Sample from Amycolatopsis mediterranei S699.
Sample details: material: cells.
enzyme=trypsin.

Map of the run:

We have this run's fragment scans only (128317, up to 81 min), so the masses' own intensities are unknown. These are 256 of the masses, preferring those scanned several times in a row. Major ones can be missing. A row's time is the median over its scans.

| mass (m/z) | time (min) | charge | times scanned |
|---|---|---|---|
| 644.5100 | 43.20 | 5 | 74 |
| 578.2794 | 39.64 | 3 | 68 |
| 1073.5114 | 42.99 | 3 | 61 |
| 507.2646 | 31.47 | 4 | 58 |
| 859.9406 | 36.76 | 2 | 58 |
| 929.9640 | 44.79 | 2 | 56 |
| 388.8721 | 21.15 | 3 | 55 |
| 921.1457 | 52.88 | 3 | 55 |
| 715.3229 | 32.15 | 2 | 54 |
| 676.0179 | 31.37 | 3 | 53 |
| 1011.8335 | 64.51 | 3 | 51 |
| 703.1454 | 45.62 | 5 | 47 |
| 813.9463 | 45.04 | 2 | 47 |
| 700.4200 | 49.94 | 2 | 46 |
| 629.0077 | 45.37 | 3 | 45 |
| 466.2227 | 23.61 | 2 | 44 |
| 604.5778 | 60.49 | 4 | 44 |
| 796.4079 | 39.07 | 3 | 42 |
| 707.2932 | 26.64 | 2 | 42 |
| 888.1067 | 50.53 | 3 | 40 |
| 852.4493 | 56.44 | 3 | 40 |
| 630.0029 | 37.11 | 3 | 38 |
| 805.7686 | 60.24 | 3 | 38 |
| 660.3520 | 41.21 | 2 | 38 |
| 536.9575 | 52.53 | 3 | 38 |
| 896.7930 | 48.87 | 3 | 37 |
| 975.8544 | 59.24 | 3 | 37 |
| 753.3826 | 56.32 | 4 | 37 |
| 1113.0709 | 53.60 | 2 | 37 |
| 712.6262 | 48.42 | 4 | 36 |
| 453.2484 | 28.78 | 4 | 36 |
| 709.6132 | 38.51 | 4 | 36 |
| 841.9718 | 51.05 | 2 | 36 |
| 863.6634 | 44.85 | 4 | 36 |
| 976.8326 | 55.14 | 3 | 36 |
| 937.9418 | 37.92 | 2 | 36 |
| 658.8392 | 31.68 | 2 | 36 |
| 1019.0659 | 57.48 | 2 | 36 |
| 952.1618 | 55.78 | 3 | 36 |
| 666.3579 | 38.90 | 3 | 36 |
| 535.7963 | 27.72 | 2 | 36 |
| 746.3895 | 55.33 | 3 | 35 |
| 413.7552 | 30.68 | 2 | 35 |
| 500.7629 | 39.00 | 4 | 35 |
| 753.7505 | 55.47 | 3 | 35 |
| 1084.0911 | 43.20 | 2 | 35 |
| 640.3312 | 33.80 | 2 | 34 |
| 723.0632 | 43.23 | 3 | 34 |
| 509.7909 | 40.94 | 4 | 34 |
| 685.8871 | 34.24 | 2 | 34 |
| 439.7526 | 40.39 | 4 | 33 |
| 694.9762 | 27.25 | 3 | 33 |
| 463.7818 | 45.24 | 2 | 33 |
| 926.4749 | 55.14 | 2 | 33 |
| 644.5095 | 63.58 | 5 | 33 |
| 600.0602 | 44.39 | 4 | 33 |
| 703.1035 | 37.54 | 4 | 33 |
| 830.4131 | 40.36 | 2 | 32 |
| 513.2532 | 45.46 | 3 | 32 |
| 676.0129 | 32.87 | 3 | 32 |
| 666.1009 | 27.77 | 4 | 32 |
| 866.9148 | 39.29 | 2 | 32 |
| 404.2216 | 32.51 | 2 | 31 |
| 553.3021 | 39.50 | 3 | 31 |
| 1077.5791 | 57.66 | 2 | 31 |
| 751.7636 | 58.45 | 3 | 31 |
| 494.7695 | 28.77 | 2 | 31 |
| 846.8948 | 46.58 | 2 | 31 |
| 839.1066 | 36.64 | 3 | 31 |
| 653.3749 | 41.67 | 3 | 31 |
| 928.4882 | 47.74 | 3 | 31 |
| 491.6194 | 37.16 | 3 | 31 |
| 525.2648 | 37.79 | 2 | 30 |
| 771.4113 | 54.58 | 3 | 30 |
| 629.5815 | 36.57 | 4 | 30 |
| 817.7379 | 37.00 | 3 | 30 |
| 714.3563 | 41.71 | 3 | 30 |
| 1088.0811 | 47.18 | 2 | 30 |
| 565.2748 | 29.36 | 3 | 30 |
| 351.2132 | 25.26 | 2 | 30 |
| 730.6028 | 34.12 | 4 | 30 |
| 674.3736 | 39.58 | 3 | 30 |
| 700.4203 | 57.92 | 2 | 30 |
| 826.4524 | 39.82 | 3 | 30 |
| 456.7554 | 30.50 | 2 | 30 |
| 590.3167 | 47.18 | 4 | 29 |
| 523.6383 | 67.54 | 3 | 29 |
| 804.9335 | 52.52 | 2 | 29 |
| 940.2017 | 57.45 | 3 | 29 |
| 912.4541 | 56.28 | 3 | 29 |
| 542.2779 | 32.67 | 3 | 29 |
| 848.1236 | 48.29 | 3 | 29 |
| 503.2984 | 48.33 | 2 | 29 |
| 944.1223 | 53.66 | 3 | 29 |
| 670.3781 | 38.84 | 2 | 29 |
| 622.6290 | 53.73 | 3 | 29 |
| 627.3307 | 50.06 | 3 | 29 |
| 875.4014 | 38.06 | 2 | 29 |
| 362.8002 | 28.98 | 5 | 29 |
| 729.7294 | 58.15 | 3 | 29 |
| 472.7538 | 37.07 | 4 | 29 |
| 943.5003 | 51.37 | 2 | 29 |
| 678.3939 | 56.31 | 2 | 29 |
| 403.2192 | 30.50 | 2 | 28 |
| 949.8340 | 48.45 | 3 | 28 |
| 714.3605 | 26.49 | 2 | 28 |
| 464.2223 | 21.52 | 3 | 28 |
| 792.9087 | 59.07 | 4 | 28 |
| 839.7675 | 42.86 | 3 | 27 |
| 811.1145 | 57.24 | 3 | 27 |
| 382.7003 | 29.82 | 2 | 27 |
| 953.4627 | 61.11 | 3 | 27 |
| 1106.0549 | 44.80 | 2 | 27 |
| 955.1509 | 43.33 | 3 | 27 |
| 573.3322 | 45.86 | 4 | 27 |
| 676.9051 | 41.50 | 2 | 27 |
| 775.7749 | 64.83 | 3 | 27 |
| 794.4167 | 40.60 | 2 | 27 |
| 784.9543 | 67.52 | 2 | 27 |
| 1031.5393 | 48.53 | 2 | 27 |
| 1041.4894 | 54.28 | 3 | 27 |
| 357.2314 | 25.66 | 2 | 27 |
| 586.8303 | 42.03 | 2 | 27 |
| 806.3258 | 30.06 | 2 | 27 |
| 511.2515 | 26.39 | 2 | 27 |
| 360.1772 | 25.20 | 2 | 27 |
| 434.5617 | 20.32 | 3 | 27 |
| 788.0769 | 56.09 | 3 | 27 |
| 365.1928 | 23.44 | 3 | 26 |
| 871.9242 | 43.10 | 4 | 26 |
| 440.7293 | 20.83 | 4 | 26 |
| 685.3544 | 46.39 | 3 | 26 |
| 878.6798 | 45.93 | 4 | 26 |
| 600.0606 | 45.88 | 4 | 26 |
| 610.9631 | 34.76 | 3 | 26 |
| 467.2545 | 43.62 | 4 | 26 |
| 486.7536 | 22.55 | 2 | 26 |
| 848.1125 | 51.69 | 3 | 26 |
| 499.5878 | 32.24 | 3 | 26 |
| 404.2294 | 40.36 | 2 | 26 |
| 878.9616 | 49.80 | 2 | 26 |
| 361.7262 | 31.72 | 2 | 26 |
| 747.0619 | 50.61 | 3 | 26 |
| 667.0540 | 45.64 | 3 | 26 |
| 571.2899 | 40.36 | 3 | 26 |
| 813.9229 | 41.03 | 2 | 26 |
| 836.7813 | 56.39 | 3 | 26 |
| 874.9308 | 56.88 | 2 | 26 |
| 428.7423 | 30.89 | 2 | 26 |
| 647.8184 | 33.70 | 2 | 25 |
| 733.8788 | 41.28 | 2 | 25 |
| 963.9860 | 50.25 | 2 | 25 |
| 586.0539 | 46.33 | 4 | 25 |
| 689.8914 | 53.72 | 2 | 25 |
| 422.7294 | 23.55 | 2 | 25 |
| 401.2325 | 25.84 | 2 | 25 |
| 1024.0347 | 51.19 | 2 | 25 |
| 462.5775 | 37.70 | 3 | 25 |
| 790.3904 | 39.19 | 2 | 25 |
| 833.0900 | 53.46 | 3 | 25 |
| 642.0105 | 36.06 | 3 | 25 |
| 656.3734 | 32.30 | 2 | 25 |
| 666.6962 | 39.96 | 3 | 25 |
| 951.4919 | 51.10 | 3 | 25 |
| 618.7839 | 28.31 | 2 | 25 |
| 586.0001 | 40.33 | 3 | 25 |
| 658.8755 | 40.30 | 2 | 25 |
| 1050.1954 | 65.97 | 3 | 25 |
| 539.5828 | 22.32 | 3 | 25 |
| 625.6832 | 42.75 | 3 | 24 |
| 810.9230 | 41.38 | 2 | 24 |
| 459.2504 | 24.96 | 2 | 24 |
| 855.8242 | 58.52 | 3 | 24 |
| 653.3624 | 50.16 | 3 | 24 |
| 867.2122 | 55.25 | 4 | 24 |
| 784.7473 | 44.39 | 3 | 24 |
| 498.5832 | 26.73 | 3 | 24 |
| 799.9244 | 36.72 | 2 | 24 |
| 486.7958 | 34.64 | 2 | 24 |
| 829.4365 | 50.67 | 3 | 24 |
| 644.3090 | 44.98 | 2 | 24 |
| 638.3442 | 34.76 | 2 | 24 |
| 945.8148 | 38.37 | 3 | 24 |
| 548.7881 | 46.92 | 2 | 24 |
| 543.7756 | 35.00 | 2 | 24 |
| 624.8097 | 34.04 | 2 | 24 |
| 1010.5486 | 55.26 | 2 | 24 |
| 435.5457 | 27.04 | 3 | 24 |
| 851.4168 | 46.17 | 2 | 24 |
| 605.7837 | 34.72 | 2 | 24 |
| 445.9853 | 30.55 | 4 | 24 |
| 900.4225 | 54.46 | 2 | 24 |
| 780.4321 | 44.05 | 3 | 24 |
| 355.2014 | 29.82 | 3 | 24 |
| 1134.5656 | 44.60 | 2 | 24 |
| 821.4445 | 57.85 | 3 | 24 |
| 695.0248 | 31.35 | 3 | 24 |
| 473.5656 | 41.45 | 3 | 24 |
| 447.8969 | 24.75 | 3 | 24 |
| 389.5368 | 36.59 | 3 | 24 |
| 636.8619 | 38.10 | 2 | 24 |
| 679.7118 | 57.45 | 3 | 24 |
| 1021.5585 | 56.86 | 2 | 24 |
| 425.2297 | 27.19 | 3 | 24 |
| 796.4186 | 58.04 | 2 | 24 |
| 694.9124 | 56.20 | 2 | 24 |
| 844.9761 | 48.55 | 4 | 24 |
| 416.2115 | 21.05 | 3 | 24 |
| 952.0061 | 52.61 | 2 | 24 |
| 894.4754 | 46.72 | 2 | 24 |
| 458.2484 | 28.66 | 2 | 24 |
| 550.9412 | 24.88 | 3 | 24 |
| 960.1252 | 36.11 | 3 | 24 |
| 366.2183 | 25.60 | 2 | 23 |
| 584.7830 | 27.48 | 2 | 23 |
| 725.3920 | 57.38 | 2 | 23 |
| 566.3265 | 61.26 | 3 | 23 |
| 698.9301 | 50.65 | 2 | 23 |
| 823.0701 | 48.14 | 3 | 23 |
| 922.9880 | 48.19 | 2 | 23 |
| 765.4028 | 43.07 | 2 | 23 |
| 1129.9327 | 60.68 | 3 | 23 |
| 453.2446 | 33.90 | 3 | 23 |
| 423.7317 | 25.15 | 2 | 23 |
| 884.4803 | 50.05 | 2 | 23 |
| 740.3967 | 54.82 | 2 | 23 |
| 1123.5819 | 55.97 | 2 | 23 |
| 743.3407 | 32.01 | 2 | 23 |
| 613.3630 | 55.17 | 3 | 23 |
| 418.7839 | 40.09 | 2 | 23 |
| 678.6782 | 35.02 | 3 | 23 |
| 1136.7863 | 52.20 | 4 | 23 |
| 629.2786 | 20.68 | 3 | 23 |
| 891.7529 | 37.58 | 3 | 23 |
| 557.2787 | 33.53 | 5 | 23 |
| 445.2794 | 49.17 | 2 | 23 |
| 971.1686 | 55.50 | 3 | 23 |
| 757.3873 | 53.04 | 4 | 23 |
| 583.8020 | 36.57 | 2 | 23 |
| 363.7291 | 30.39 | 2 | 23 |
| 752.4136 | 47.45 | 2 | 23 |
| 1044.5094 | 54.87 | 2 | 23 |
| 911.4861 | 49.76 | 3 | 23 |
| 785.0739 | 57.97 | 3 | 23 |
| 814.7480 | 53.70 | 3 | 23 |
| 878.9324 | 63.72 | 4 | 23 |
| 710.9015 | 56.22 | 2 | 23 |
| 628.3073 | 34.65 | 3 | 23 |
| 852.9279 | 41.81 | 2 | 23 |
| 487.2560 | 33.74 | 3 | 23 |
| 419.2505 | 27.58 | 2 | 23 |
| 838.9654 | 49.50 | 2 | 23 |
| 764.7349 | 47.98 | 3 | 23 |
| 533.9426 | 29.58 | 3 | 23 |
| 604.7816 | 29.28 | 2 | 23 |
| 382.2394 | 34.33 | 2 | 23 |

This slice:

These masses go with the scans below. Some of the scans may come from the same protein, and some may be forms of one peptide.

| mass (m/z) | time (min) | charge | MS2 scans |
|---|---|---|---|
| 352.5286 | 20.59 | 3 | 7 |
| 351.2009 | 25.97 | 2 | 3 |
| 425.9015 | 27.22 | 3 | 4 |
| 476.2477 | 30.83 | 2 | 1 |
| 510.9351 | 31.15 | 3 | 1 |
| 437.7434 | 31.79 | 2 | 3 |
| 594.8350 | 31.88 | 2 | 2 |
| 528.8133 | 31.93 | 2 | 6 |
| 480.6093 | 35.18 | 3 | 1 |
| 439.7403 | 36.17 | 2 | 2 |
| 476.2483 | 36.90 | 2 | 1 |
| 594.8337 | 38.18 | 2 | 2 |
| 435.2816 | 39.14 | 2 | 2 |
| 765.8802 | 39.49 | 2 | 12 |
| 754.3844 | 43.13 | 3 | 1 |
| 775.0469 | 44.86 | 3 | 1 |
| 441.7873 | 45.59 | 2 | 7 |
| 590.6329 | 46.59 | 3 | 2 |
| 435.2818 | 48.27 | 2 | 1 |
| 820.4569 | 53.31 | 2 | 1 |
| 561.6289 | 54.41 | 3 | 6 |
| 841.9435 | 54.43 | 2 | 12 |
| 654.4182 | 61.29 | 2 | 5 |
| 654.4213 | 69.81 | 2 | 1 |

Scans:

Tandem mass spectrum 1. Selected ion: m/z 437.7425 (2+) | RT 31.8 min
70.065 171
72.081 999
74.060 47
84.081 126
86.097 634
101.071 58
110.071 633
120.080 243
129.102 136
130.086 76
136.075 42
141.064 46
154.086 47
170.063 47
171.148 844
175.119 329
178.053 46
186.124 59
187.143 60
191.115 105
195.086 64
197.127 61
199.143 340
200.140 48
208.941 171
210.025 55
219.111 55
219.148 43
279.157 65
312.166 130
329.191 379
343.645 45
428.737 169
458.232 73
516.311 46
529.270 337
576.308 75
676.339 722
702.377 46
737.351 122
Candidate: VVFAEPGR
Assignment confidence: confident
From: Non-ribosomal peptide synthetase (RAM_32020, A0A9R0P1Z2)
Interpreted peaks: 72.08 -> imm V, 171.15 -> a2, 676.34 -> y6, 329.19 -> y3, 199.14 -> b2, 529.27 -> y5, 175.12 -> y1, 120.08 -> imm F, 70.07 -> imm P, 428.74 -> parent-H2O²⁺, 312.17 -> y3-NH3, 191.12 -> int FA-CO, 458.23 -> y4, 219.11 -> int FA

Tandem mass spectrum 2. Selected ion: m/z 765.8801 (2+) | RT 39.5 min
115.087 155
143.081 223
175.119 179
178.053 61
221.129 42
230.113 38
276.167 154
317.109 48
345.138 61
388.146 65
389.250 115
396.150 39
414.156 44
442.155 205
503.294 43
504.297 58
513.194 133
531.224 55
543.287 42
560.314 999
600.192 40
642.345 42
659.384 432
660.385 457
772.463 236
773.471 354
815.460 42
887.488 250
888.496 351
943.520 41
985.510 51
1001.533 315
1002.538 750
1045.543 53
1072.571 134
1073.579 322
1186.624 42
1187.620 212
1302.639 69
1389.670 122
Candidate: AASDNANDLVGNLTR
Assignment confidence: confident
From: ATP synthase gamma chain (atpG, A0A9R0P518)
Interpreted peaks: 560.31 -> y5, 659.38 -> y6, 1001.53 -> y9, 887.49 -> y8, 772.46 -> y7, 143.08 -> b2, 442.16 -> b5-NH3, 175.12 -> y1, 115.09 -> a2, 276.17 -> y2, 1072.57 -> y10, 513.19 -> b6-NH3, 389.25 -> y3, 388.15 -> int ASDN, 345.14 -> b4, 317.11 -> int SDN, 503.29 -> y4, 1186.62 -> y11, 543.29 -> y5-NH3, 230.11 -> b3

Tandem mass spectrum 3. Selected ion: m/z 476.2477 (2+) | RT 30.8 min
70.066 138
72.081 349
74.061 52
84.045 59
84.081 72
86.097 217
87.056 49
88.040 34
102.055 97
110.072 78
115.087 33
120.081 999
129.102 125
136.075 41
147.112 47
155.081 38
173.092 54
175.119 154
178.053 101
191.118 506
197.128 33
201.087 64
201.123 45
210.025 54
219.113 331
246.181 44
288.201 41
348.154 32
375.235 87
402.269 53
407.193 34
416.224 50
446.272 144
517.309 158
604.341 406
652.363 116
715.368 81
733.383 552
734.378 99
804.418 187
Candidate: FAESAASLR
Assignment confidence: confident
From: Non-ribosomal peptide synthetase (RAM_32020, A0A9R0P1Z2)
Interpreted peaks: 120.08 -> imm F, 733.38 -> y7, 191.12 -> a2, 604.34 -> y6, 219.11 -> b2, 86.10 -> imm L/I, 804.42 -> y8, 517.31 -> y5, 175.12 -> y1, 446.27 -> y4, 102.06 -> imm E, 375.24 -> y3, 715.37 -> y7-H2O, 201.09 -> int AE, 84.05 -> imm E-H2O, 173.09 -> int AE-CO, 201.12 -> int SL, 288.20 -> y2, 348.15 -> b3

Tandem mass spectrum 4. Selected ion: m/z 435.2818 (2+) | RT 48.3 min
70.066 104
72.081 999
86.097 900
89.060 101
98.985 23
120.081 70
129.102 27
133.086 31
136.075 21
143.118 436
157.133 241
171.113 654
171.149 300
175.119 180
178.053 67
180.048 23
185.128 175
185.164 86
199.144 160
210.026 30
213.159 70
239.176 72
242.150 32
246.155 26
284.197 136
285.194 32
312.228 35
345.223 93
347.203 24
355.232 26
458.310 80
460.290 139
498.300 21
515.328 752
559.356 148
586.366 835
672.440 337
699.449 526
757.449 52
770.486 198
Candidate: VALAGLVAR
Assignment confidence: confident
From: Non-ribosomal peptide synthetase (RAM_32020, A0A9R0P1Z2)
Interpreted peaks: 72.08 -> imm V, 86.10 -> imm L/I, 586.37 -> y6, 515.33 -> y5, 171.11 -> b2, 699.45 -> y7, 143.12 -> a2, 157.13 -> int AL-CO, 770.49 -> y8, 175.12 -> y1, 185.13 -> int AL, 284.20 -> b3, 345.22 -> y3, 185.16 -> int LV-CO, 458.31 -> y4, 213.16 -> int LV, 242.15 -> int LAG, 355.23 -> b4, 246.16 -> y2, 498.30 -> y5-NH3
Apparently also in the isolation window: VVLVLATR, 2+, precursor 435.79. Ions: 199.14 -> b2, 312.23 -> b3, 347.20 -> y3, 460.29 -> y4, 559.36 -> y5, 672.44 -> y6

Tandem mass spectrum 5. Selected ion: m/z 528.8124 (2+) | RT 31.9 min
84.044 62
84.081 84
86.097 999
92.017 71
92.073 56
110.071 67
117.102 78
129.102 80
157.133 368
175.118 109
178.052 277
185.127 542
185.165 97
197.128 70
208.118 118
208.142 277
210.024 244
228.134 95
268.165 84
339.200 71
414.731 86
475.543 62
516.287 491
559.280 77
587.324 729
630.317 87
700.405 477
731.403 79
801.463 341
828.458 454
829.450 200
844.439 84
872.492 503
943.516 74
Candidate: LAATLAGQGVR
Assignment confidence: confident
From: Non-ribosomal peptide synthetase (RAM_32020, A0A9R0P1Z2)
Interpreted peaks: 86.10 -> imm L/I, 587.32 -> y6, 185.13 -> b2, 872.49 -> y9, 516.29 -> y5, 700.41 -> y7, 157.13 -> a2, 801.46 -> y8, 175.12 -> y1, 943.52 -> y10, 339.20 -> b4-H2O, 84.04 -> imm Q-NH3

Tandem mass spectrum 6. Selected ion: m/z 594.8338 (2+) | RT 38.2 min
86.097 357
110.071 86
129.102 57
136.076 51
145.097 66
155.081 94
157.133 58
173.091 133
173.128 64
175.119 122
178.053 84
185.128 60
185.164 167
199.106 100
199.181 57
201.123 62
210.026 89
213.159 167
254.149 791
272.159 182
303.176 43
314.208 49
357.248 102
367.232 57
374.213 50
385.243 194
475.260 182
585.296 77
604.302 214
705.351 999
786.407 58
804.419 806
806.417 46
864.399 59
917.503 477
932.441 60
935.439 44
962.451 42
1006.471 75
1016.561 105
Candidate: ATVLVTETAGAR
Assignment confidence: confident
From: Non-ribosomal peptide synthetase (RAM_32020, A0A9R0P1Z2)
Interpreted peaks: 705.35 -> y7, 804.42 -> y8, 254.15 -> b3-H2O, 917.50 -> y9, 86.10 -> imm L/I, 604.30 -> y6, 385.24 -> b4, 475.26 -> y5, 272.16 -> b3, 213.16 -> int VL, 185.16 -> int VL-CO, 173.09 -> b2, 175.12 -> y1, 1016.56 -> y10, 357.25 -> a4, 155.08 -> b2-H2O, 145.10 -> a2, 173.13 -> int TV-CO, 201.12 -> int TV, 786.41 -> y8-H2O, 367.23 -> b4-H2O, 374.21 -> y4, 314.21 -> int TVL, 303.18 -> y3

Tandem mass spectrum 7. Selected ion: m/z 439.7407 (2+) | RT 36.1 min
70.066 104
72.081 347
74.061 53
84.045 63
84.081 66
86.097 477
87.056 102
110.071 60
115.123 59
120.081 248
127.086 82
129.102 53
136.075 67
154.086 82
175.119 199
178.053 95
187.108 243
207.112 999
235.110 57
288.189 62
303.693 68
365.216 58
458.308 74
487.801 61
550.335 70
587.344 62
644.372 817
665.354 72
Candidate: SFGELVAR
Assignment confidence: leaning
From: Non-ribosomal peptide synthetase (RAM_32020, A0A9R0P1Z2), if the peptide is right
Interpreted peaks: 207.11 -> a2, 644.37 -> y6, 86.10 -> imm L/I, 72.08 -> imm V, 120.08 -> imm F, 175.12 -> y1, 458.31 -> y4, 84.05 -> imm E-H2O, 235.11 -> b2

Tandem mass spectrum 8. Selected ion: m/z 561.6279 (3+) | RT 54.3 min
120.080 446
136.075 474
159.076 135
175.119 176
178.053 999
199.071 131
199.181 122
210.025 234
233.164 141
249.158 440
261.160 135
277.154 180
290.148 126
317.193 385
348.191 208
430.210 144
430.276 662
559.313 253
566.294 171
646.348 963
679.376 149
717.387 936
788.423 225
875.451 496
Candidate: LYAAFLESAASELAAR
Assignment confidence: confident
From: ATP synthase gamma chain (atpG, A0A9R0P518)
Interpreted peaks: 646.35 -> y6, 717.39 -> y7, 430.28 -> y4, 875.45 -> y9, 136.08 -> imm Y, 120.08 -> imm F, 249.16 -> a2, 317.19 -> y3, 559.31 -> y5, 788.42 -> y8, 348.19 -> b3, 277.15 -> b2, 175.12 -> y1, 566.29 -> b5, 679.38 -> b6, 233.16 -> int FL-CO, 261.16 -> int FL, 159.08 -> int SA, 290.15 -> int AAF

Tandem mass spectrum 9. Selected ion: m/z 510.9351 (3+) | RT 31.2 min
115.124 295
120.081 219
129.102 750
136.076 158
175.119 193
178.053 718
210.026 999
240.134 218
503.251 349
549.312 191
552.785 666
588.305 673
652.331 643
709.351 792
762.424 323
Candidate: LNQAVSELSEERR
Assignment confidence: confident
From: Non-ribosomal peptide synthetase (RAM_32020, A0A9R0P1Z2)
Interpreted peaks: 709.35 -> y12²⁺, 588.31 -> y10²⁺, 552.79 -> y9²⁺, 652.33 -> y11²⁺, 503.25 -> y8²⁺, 175.12 -> y1

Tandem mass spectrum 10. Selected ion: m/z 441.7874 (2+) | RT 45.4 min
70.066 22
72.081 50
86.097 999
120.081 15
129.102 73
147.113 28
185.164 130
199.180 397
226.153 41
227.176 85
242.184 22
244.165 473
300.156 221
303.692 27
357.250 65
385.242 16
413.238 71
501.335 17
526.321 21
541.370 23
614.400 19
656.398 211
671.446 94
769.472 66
Candidate: LLDALLPK
Assignment confidence: confident
From: ATP synthase gamma chain (atpG, A0A9R0P518)
Interpreted peaks: 86.10 -> imm L/I, 244.17 -> y2, 199.18 -> a2, 300.16 -> int LDA, 656.40 -> y6, 227.18 -> b2, 129.10 -> y1-H2O, 413.24 -> b4, 769.47 -> y7, 357.25 -> y3, 226.15 -> y2-H2O, 147.11 -> y1, 541.37 -> y5, 70.07 -> imm P, 526.32 -> b5, 385.24 -> y7²⁺

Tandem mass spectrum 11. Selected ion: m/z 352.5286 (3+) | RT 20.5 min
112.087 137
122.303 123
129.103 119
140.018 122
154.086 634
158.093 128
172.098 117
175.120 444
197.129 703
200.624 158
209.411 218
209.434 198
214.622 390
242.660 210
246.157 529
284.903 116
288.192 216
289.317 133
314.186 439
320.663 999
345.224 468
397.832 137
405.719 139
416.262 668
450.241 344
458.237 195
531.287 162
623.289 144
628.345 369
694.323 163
Candidate: DRRPDAVAR
Assignment confidence: confident
From: Non-ribosomal peptide synthetase (RAM_32020, A0A9R0P1Z2)
Interpreted peaks: 320.66 -> b5²⁺, 416.26 -> y4, 246.16 -> y2, 345.22 -> y3, 175.12 -> y1, 314.19 -> y8³⁺, 214.62 -> b3²⁺, 628.35 -> y6, 694.32 -> b6-NH3, 531.29 -> y5, 623.29 -> b5-NH3, 405.72 -> b7²⁺, 112.09 -> imm R-NH3, 158.09 -> y1-NH3

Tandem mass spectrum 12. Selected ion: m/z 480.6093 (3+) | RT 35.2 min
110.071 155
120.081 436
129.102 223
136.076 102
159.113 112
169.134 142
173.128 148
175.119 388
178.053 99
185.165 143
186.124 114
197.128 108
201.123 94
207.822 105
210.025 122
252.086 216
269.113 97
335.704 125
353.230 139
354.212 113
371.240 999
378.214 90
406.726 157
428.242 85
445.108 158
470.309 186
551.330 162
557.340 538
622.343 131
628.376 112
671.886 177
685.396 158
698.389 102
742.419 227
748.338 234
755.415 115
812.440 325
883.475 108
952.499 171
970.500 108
Candidate: PVRPTFGGASVPVR
Assignment confidence: confident
From: Non-ribosomal peptide synthetase (RAM_32020, A0A9R0P1Z2)
Interpreted peaks: 371.24 -> y3, 557.34 -> y5, 120.08 -> imm F, 175.12 -> y1, 812.44 -> b8, 742.42 -> y8, 470.31 -> y4, 671.89 -> y13²⁺, 952.50 -> b10-H2O, 551.33 -> b5, 685.40 -> y7, 406.73 -> b8²⁺, 169.13 -> a2, 353.23 -> b3, 622.34 -> y12²⁺, 755.42 -> b7, 186.12 -> y3²⁺, 354.21 -> y3-NH3, 628.38 -> y6, 883.48 -> b9, 197.13 -> b2, 970.50 -> b10, 698.39 -> b6, 378.21 -> b7²⁺

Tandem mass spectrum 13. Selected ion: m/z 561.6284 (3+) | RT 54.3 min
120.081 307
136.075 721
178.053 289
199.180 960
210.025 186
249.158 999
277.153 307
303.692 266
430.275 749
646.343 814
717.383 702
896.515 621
Same precursor as scan 8 and at about the same time. The peaks in common include that scan's b2, y4, y6 and y7.
Candidate: LYAAFLESAASELAAR
Assignment confidence: fairly confident
From: ATP synthase gamma chain (atpG, A0A9R0P518)
Interpreted peaks: 249.16 -> a2, 646.34 -> y6, 430.28 -> y4, 136.08 -> imm Y, 717.38 -> y7, 277.15 -> b2, 120.08 -> imm F

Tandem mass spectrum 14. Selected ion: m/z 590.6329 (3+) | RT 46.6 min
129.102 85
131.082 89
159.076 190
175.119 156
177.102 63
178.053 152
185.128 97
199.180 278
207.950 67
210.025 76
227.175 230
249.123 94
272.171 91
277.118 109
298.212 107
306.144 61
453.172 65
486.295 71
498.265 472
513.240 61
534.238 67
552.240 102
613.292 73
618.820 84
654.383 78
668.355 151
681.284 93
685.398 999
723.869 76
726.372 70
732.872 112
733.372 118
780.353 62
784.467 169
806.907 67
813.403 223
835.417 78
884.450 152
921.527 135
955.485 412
Candidate: TGFEVDAEHVPSQVVR
Assignment confidence: confident
From: Non-ribosomal peptide synthetase (RAM_32020, A0A9R0P1Z2)
Interpreted peaks: 685.40 -> y6, 159.08 -> b2, 784.47 -> y7, 175.12 -> y1, 668.36 -> y12²⁺, 921.53 -> y8, 733.37 -> y13²⁺ iso1, 732.87 -> y13²⁺, 131.08 -> a2, 618.82 -> y11²⁺, 723.87 -> y13-H2O²⁺, 534.24 -> b10-H2O²⁺, 453.17 -> int DAEH, 306.14 -> b3

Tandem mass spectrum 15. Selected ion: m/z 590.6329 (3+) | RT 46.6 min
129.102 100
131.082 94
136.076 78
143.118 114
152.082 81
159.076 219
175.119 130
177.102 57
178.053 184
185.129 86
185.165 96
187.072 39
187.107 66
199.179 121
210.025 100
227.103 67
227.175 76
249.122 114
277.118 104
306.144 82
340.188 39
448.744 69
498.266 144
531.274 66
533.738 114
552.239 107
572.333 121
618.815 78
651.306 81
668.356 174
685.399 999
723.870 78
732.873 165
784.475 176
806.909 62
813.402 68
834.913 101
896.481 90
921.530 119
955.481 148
The same precursor as scan 14 and at about the same time. Recurring here: scan 14's b3, y1, y6, y7, y8, y11²⁺, y12²⁺ and y13²⁺.
Candidate: TGFEVDAEHVPSQVVR
Assignment confidence: confident
From: Non-ribosomal peptide synthetase (RAM_32020, A0A9R0P1Z2)
Interpreted peaks: 685.40 -> y6, 159.08 -> b2, 784.48 -> y7, 668.36 -> y12²⁺, 732.87 -> y13²⁺, 175.12 -> y1, 921.53 -> y8, 249.12 -> int FE-CO, 277.12 -> int FE, 834.91 -> y15²⁺, 131.08 -> a2, 306.14 -> b3, 618.82 -> y11²⁺, 723.87 -> y13-H2O²⁺, 187.07 -> int DA

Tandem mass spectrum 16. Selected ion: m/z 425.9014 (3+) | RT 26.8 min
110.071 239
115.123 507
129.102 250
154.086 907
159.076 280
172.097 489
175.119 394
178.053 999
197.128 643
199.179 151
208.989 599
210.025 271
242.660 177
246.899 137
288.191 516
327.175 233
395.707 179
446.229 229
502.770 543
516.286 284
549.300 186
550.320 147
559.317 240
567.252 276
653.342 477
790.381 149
Candidate: GTLLTHHGVANR
Assignment confidence: confident
From: Non-ribosomal peptide synthetase (RAM_32020, A0A9R0P1Z2)
Interpreted peaks: 502.77 -> y9²⁺, 653.34 -> y6, 175.12 -> y1, 516.29 -> y5, 159.08 -> b2, 559.32 -> y10²⁺, 110.07 -> imm H, 327.18 -> y6²⁺, 446.23 -> y8²⁺, 395.71 -> y7²⁺

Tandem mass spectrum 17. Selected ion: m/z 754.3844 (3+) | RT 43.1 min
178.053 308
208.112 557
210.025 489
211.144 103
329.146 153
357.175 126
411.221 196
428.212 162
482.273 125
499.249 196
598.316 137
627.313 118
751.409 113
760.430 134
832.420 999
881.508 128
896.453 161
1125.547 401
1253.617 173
Candidate: AAGEVAVPLAEGAGTAAEVDAHVR
Assignment confidence: fairly confident
From: Non-ribosomal peptide synthetase (RAM_32020, A0A9R0P1Z2)
Interpreted peaks: 832.42 -> y17²⁺, 411.22 -> int PLAE, 499.25 -> b6, 1253.62 -> y13, 428.21 -> b5, 896.45 -> y8, 329.15 -> b4, 598.32 -> b7, 357.18 -> int AGEV, 627.31 -> y13²⁺, 211.14 -> int PL

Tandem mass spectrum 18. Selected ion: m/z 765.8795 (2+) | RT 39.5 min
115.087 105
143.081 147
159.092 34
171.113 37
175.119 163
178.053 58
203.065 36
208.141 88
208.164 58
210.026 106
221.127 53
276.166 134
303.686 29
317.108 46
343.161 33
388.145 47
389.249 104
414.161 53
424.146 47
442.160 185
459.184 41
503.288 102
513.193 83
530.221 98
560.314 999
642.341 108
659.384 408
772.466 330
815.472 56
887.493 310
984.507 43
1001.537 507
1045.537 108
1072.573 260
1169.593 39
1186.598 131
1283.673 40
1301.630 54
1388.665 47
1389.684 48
Same precursor as scan 2 and at about the same time. Shared peaks include scan 2's y3, y4, y5, y6, y7, y8, y9 and y10.
Candidate: AASDNANDLVGNLTR
Assignment confidence: confident
From: ATP synthase gamma chain (atpG, A0A9R0P518)
Interpreted peaks: 560.31 -> y5, 1001.54 -> y9, 659.38 -> y6, 772.47 -> y7, 887.49 -> y8, 1072.57 -> y10, 442.16 -> b5-NH3, 175.12 -> y1, 143.08 -> b2, 276.17 -> y2, 115.09 -> a2, 389.25 -> y3, 503.29 -> y4, 530.22 -> b6, 513.19 -> b6-NH3, 1301.63 -> y12, 388.15 -> int ASDN, 1388.67 -> y13, 317.11 -> int SDN, 984.51 -> y9-NH3, 459.18 -> b5, 1169.59 -> y11-NH3, 203.07 -> int SD, 343.16 -> int NDL

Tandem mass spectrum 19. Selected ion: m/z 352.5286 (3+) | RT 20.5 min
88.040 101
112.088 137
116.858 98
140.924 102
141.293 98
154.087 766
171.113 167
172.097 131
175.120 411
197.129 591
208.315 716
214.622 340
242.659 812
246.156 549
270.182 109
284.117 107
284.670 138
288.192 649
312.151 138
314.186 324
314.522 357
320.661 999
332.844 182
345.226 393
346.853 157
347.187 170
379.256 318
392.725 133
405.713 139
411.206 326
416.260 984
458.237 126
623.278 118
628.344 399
Same precursor as scan 11 and at about the same time. The peaks in common include that scan's b5²⁺, b7²⁺, y1, y2, y3, y4, y6 and y8³⁺.
Candidate: DRRPDAVAR
Assignment confidence: confident
From: Non-ribosomal peptide synthetase (RAM_32020, A0A9R0P1Z2)
Interpreted peaks: 320.66 -> b5²⁺, 416.26 -> y4, 246.16 -> y2, 175.12 -> y1, 628.34 -> y6, 345.23 -> y3, 314.52 -> y8³⁺ iso1, 214.62 -> b3²⁺, 411.21 -> b3-NH3, 314.19 -> y8³⁺, 347.19 -> parent-NH3³⁺ iso1, 171.11 -> int AV, 346.85 -> parent-NH3³⁺, 405.71 -> b7²⁺, 312.15 -> b5-NH3²⁺, 112.09 -> imm R-NH3, 392.73 -> y7²⁺, 88.04 -> a1

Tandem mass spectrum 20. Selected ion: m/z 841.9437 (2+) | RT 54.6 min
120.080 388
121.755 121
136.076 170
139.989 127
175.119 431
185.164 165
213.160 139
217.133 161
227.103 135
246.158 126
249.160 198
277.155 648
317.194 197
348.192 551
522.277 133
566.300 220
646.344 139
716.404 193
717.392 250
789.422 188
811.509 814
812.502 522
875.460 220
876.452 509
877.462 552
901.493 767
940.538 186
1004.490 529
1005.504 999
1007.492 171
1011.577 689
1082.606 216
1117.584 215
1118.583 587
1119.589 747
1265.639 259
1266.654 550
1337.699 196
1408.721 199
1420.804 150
The same neutral mass as scan 8, in a different charge state and at about the same time. Recurring here: that scan's b2, b3, b5, y1, y3, y7 and y9.
Candidate: LYAAFLESAASELAAR
Assignment confidence: confident
From: ATP synthase gamma chain (atpG, A0A9R0P518)
Interpreted peaks: 277.16 -> b2, 348.19 -> b3, 175.12 -> y1, 120.08 -> imm F, 717.39 -> y7, 875.46 -> y9, 566.30 -> b5, 1117.58 -> y11, 249.16 -> a2, 317.19 -> y3, 136.08 -> imm Y, 246.16 -> y2

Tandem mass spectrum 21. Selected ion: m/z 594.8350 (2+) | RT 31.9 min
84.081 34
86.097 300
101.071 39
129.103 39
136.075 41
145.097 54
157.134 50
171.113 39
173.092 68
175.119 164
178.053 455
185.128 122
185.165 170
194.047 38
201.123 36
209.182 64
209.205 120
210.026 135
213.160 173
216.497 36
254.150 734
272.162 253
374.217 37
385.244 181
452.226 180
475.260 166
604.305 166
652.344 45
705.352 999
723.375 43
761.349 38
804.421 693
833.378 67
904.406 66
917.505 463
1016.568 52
The same precursor as scan 6, but 6 min earlier. Recurring here: scan 6's y1, y4, y5, y6, y7, y8, y9 and y10.
Candidate: ATVLVTETAGAR
Assignment confidence: confident
From: Non-ribosomal peptide synthetase (RAM_32020, A0A9R0P1Z2)
Interpreted peaks: 705.35 -> y7, 254.15 -> b3-H2O, 804.42 -> y8, 917.51 -> y9, 86.10 -> imm L/I, 272.16 -> b3, 385.24 -> b4, 213.16 -> int VL, 185.17 -> int VL-CO, 475.26 -> y5, 604.31 -> y6, 175.12 -> y1, 173.09 -> b2, 145.10 -> a2, 1016.57 -> y10, 374.22 -> y4, 201.12 -> int TV

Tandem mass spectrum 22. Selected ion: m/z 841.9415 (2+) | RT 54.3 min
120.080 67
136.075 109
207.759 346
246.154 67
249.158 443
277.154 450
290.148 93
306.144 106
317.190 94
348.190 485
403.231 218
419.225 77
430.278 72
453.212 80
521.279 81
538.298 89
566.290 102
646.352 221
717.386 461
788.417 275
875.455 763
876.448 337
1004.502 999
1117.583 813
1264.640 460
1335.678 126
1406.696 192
The same precursor as scan 20 and at about the same time. Recurring here: that scan's b2, b3, b5, y2, y3, y7, y9 and y11.
Candidate: LYAAFLESAASELAAR
Assignment confidence: confident
From: ATP synthase gamma chain (atpG, A0A9R0P518)
Interpreted peaks: 1004.50 -> y10, 1117.58 -> y11, 875.46 -> y9, 348.19 -> b3, 717.39 -> y7, 1264.64 -> y12, 277.15 -> b2, 249.16 -> a2, 788.42 -> y8, 646.35 -> y6, 403.23 -> int AAFL, 1406.70 -> y14, 1335.68 -> y13, 136.08 -> imm Y, 306.14 -> int YAA, 566.29 -> b5, 317.19 -> y3, 290.15 -> int AAF, 538.30 -> a5, 453.21 -> int YAAF, 419.23 -> b4, 430.28 -> y4, 120.08 -> imm F, 246.15 -> y2

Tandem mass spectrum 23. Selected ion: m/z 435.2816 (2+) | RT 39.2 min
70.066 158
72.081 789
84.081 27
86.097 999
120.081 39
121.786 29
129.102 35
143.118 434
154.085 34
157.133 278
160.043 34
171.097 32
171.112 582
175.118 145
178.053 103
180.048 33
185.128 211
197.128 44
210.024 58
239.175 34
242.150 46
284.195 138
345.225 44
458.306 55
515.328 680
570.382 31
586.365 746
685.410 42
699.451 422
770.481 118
The same precursor as scan 4, but 9 min earlier. Shared peaks include scan 4's b3, y1, y3, y4, y5, y6, y7 and y8.
Candidate: VALAGLVAR
Assignment confidence: confident
From: Non-ribosomal peptide synthetase (RAM_32020, A0A9R0P1Z2)
Interpreted peaks: 86.10 -> imm L/I, 72.08 -> imm V, 586.37 -> y6, 515.33 -> y5, 171.11 -> b2, 143.12 -> a2, 699.45 -> y7, 157.13 -> int AL-CO, 185.13 -> int AL, 175.12 -> y1, 284.20 -> b3, 770.48 -> y8, 458.31 -> y4, 242.15 -> int LAG, 345.23 -> y3

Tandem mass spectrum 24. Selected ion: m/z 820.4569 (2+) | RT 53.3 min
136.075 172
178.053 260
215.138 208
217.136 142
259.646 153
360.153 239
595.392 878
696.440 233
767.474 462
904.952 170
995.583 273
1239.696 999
Candidate: LTGEPFDLATPPLLR
Assignment confidence: fairly confident
From: Non-ribosomal peptide synthetase (RAM_32020, A0A9R0P1Z2)
Interpreted peaks: 1239.70 -> y11, 595.39 -> y5, 767.47 -> y7, 995.58 -> y9, 360.15 -> int PFD, 696.44 -> y6, 215.14 -> b2

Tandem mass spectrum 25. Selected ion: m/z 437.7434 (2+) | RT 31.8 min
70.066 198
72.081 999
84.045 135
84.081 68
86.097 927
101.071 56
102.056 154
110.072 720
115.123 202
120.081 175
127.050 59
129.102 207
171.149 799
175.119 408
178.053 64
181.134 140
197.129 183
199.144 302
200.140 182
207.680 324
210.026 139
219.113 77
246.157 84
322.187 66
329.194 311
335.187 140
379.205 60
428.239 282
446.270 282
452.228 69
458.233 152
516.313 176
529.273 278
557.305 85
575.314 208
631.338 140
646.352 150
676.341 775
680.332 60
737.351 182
Same precursor as scan 1 and at about the same time. The peaks in common include scan 1's b2, y1, y3, y4, y5 and y6.
Candidate: VVFAEPGR
Assignment confidence: confident
From: Non-ribosomal peptide synthetase (RAM_32020, A0A9R0P1Z2)
Interpreted peaks: 72.08 -> imm V, 171.15 -> a2, 676.34 -> y6, 175.12 -> y1, 329.19 -> y3, 199.14 -> b2, 529.27 -> y5, 70.07 -> imm P, 120.08 -> imm F, 102.06 -> imm E, 458.23 -> y4, 181.13 -> b2-H2O, 84.05 -> imm E-H2O, 219.11 -> int FA, 379.21 -> y7-H2O²⁺

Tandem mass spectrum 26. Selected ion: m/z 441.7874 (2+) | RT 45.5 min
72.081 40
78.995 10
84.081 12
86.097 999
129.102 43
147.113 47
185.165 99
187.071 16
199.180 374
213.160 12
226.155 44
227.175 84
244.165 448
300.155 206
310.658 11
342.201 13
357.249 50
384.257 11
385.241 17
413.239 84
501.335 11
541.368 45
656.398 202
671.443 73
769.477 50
The same precursor as scan 10 and at about the same time. Shared peaks include that scan's b4, y1, y2, y3, y5, y6, y7 and y7²⁺.
Candidate: LLDALLPK
Assignment confidence: confident
From: ATP synthase gamma chain (atpG, A0A9R0P518)
Interpreted peaks: 86.10 -> imm L/I, 244.17 -> y2, 199.18 -> a2, 300.16 -> int LDA, 656.40 -> y6, 227.18 -> b2, 413.24 -> b4, 357.25 -> y3, 769.48 -> y7, 147.11 -> y1, 541.37 -> y5, 226.16 -> y2-H2O, 129.10 -> y1-H2O, 385.24 -> y7²⁺, 187.07 -> int DA, 342.20 -> b3, 84.08 -> imm K-NH3

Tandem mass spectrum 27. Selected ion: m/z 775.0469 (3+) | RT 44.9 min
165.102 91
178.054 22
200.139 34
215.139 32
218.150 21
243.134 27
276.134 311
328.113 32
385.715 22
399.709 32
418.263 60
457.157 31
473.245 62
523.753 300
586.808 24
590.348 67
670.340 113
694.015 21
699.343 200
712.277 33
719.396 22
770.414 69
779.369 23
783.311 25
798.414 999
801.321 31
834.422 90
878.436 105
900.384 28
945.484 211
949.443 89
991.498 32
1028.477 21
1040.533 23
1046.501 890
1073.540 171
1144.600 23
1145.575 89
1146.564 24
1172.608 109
Candidate: no reliable match

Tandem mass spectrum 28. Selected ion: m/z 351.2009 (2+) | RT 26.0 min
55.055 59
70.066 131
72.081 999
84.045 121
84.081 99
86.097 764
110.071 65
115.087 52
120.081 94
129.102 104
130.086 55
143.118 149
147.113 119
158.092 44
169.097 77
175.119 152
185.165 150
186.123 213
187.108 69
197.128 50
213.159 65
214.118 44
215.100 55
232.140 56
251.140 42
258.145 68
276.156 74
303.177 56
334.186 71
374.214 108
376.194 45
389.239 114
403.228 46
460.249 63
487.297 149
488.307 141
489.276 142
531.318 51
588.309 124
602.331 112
Candidate: VDLAGAR
Assignment confidence: confident
From: Non-ribosomal peptide synthetase (RAM_32020, A0A9R0P1Z2)
Interpreted peaks: 72.08 -> imm V, 86.10 -> imm L/I, 175.12 -> y1, 487.30 -> y5, 602.33 -> y6, 374.21 -> y4, 187.11 -> a2, 303.18 -> y3, 215.10 -> b2, 158.09 -> y1-NH3

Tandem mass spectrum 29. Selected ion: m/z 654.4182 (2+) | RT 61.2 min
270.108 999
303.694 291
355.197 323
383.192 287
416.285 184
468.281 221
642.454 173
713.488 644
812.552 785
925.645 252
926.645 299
Candidate: GPDLLVALLGVLK
Assignment confidence: confident
From: Non-ribosomal peptide synthetase (RAM_32020, A0A9R0P1Z2)
Interpreted peaks: 270.11 -> b3, 812.55 -> y8, 713.49 -> y7, 355.20 -> a4, 383.19 -> b4, 925.65 -> y9, 416.29 -> y4, 642.45 -> y6

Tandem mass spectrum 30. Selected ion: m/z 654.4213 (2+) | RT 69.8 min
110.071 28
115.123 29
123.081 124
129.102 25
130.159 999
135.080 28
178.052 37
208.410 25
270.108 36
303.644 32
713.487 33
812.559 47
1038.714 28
Same precursor as scan 29, but 9 min later. Shared peaks include scan 29's b3, y7 and y8.
Candidate: GPDLLVALLGVLK
Assignment confidence: fairly confident
From: Non-ribosomal peptide synthetase (RAM_32020, A0A9R0P1Z2)
Interpreted peaks: 812.56 -> y8, 270.11 -> b3, 713.49 -> y7, 1038.71 -> y10, 129.10 -> y1-H2O

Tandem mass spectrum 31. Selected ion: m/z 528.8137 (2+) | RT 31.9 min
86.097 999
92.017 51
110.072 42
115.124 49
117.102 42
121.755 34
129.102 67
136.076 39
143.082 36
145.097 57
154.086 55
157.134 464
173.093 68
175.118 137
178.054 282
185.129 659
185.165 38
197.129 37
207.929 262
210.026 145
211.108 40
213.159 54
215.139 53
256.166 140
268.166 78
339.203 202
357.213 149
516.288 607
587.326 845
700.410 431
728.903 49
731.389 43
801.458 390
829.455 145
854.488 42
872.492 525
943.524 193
The same precursor as scan 5 and at about the same time. Shared peaks include that scan's b2, y1, y5, y6, y7, y8, y9 and y10.
Candidate: LAATLAGQGVR
Assignment confidence: confident
From: Non-ribosomal peptide synthetase (RAM_32020, A0A9R0P1Z2)
Interpreted peaks: 86.10 -> imm L/I, 587.33 -> y6, 185.13 -> b2, 516.29 -> y5, 872.49 -> y9, 157.13 -> a2, 700.41 -> y7, 801.46 -> y8, 339.20 -> b4-H2O, 943.52 -> y10, 357.21 -> b4, 256.17 -> b3, 175.12 -> y1, 173.09 -> int AT, 145.10 -> int AT-CO, 215.14 -> int TL, 854.49 -> y9-H2O, 197.13 -> int TL-H2O, 143.08 -> int AA

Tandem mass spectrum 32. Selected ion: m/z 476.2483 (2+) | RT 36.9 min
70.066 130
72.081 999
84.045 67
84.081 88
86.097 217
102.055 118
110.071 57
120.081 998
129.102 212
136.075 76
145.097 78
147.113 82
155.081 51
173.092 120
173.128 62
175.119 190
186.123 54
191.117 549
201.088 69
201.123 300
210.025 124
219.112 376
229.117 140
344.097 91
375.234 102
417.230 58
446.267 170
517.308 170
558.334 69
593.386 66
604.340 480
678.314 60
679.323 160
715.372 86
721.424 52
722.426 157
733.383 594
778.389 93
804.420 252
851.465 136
The same precursor as scan 3, but 6 min later. Recurring here: scan 3's b2, y1, y3, y4, y5, y6, y7 and y8.
Candidate: FAESAASLR
Assignment confidence: confident
From: Non-ribosomal peptide synthetase (RAM_32020, A0A9R0P1Z2)
Interpreted peaks: 120.08 -> imm F, 733.38 -> y7, 191.12 -> a2, 604.34 -> y6, 219.11 -> b2, 201.12 -> int SL, 804.42 -> y8, 86.10 -> imm L/I, 175.12 -> y1, 517.31 -> y5, 446.27 -> y4, 173.09 -> int AE-CO, 102.06 -> imm E, 375.23 -> y3, 715.37 -> y7-H2O, 201.09 -> int AE, 84.05 -> imm E-H2O, 173.13 -> int SL-CO

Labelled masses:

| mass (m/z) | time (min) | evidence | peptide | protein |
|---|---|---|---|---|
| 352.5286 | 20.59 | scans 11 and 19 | DRRPDAVAR | Non-ribosomal peptide synthetase (A0A9R0P1Z2) |
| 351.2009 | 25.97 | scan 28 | VDLAGAR | Non-ribosomal peptide synthetase (A0A9R0P1Z2) |
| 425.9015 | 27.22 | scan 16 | GTLLTHHGVANR | Non-ribosomal peptide synthetase (A0A9R0P1Z2) |
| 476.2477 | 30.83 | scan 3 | FAESAASLR | Non-ribosomal peptide synthetase (A0A9R0P1Z2) |
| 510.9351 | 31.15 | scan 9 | LNQAVSELSEERR | Non-ribosomal peptide synthetase (A0A9R0P1Z2) |
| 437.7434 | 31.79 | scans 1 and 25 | VVFAEPGR | Non-ribosomal peptide synthetase (A0A9R0P1Z2) |
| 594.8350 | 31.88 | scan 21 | ATVLVTETAGAR | Non-ribosomal peptide synthetase (A0A9R0P1Z2) |
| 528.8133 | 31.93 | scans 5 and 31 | LAATLAGQGVR | Non-ribosomal peptide synthetase (A0A9R0P1Z2) |
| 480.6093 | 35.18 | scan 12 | PVRPTFGGASVPVR | Non-ribosomal peptide synthetase (A0A9R0P1Z2) |
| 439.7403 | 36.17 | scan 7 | SFGELVAR (uncertain) | Non-ribosomal peptide synthetase (A0A9R0P1Z2), if the peptide is right |
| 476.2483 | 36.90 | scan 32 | FAESAASLR | Non-ribosomal peptide synthetase (A0A9R0P1Z2) |
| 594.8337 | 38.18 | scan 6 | ATVLVTETAGAR | Non-ribosomal peptide synthetase (A0A9R0P1Z2) |
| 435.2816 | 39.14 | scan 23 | VALAGLVAR | Non-ribosomal peptide synthetase (A0A9R0P1Z2) |
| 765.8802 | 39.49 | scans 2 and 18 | AASDNANDLVGNLTR | atpG |
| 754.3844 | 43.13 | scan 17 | AAGEVAVPLAEGAGTAAEVDAHVR | Non-ribosomal peptide synthetase (A0A9R0P1Z2) |
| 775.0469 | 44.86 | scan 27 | no label | - |
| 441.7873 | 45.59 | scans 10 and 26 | LLDALLPK | atpG |
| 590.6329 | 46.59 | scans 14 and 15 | TGFEVDAEHVPSQVVR | Non-ribosomal peptide synthetase (A0A9R0P1Z2) |
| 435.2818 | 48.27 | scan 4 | VALAGLVAR | Non-ribosomal peptide synthetase (A0A9R0P1Z2) |
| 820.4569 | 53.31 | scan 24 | LTGEPFDLATPPLLR | Non-ribosomal peptide synthetase (A0A9R0P1Z2) |
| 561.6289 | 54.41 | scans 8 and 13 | LYAAFLESAASELAAR | atpG |
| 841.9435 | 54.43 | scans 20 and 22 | LYAAFLESAASELAAR | atpG |
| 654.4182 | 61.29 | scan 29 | GPDLLVALLGVLK | Non-ribosomal peptide synthetase (A0A9R0P1Z2) |
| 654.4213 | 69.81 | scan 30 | GPDLLVALLGVLK | Non-ribosomal peptide synthetase (A0A9R0P1Z2) |

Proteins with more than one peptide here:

- Scans 1, 3, 4, 5, 6, 9, 11, 12, 14, 15, 16, 17, 19, 21, 23, 24, 25, 28, 29, 30, 31 and 32: 14 peptides of Non-ribosomal peptide synthetase (RAM_32020, A0A9R0P1Z2). These scans cover residues 8-20, 91-99, 105-144, 146-160, 227-235, 259-272, 342-348, 542-552, 564-576, 621-632, 660-671, 712-719 and 754-762 of its 1116 residues. Scan 7 may belong here too.
- Scans 2, 8, 10, 13, 18, 20, 22 and 26: 3 peptides of ATP synthase gamma chain (atpG, A0A9R0P518). These scans cover residues 233-240, 246-261 and 267-281 of its 312 residues.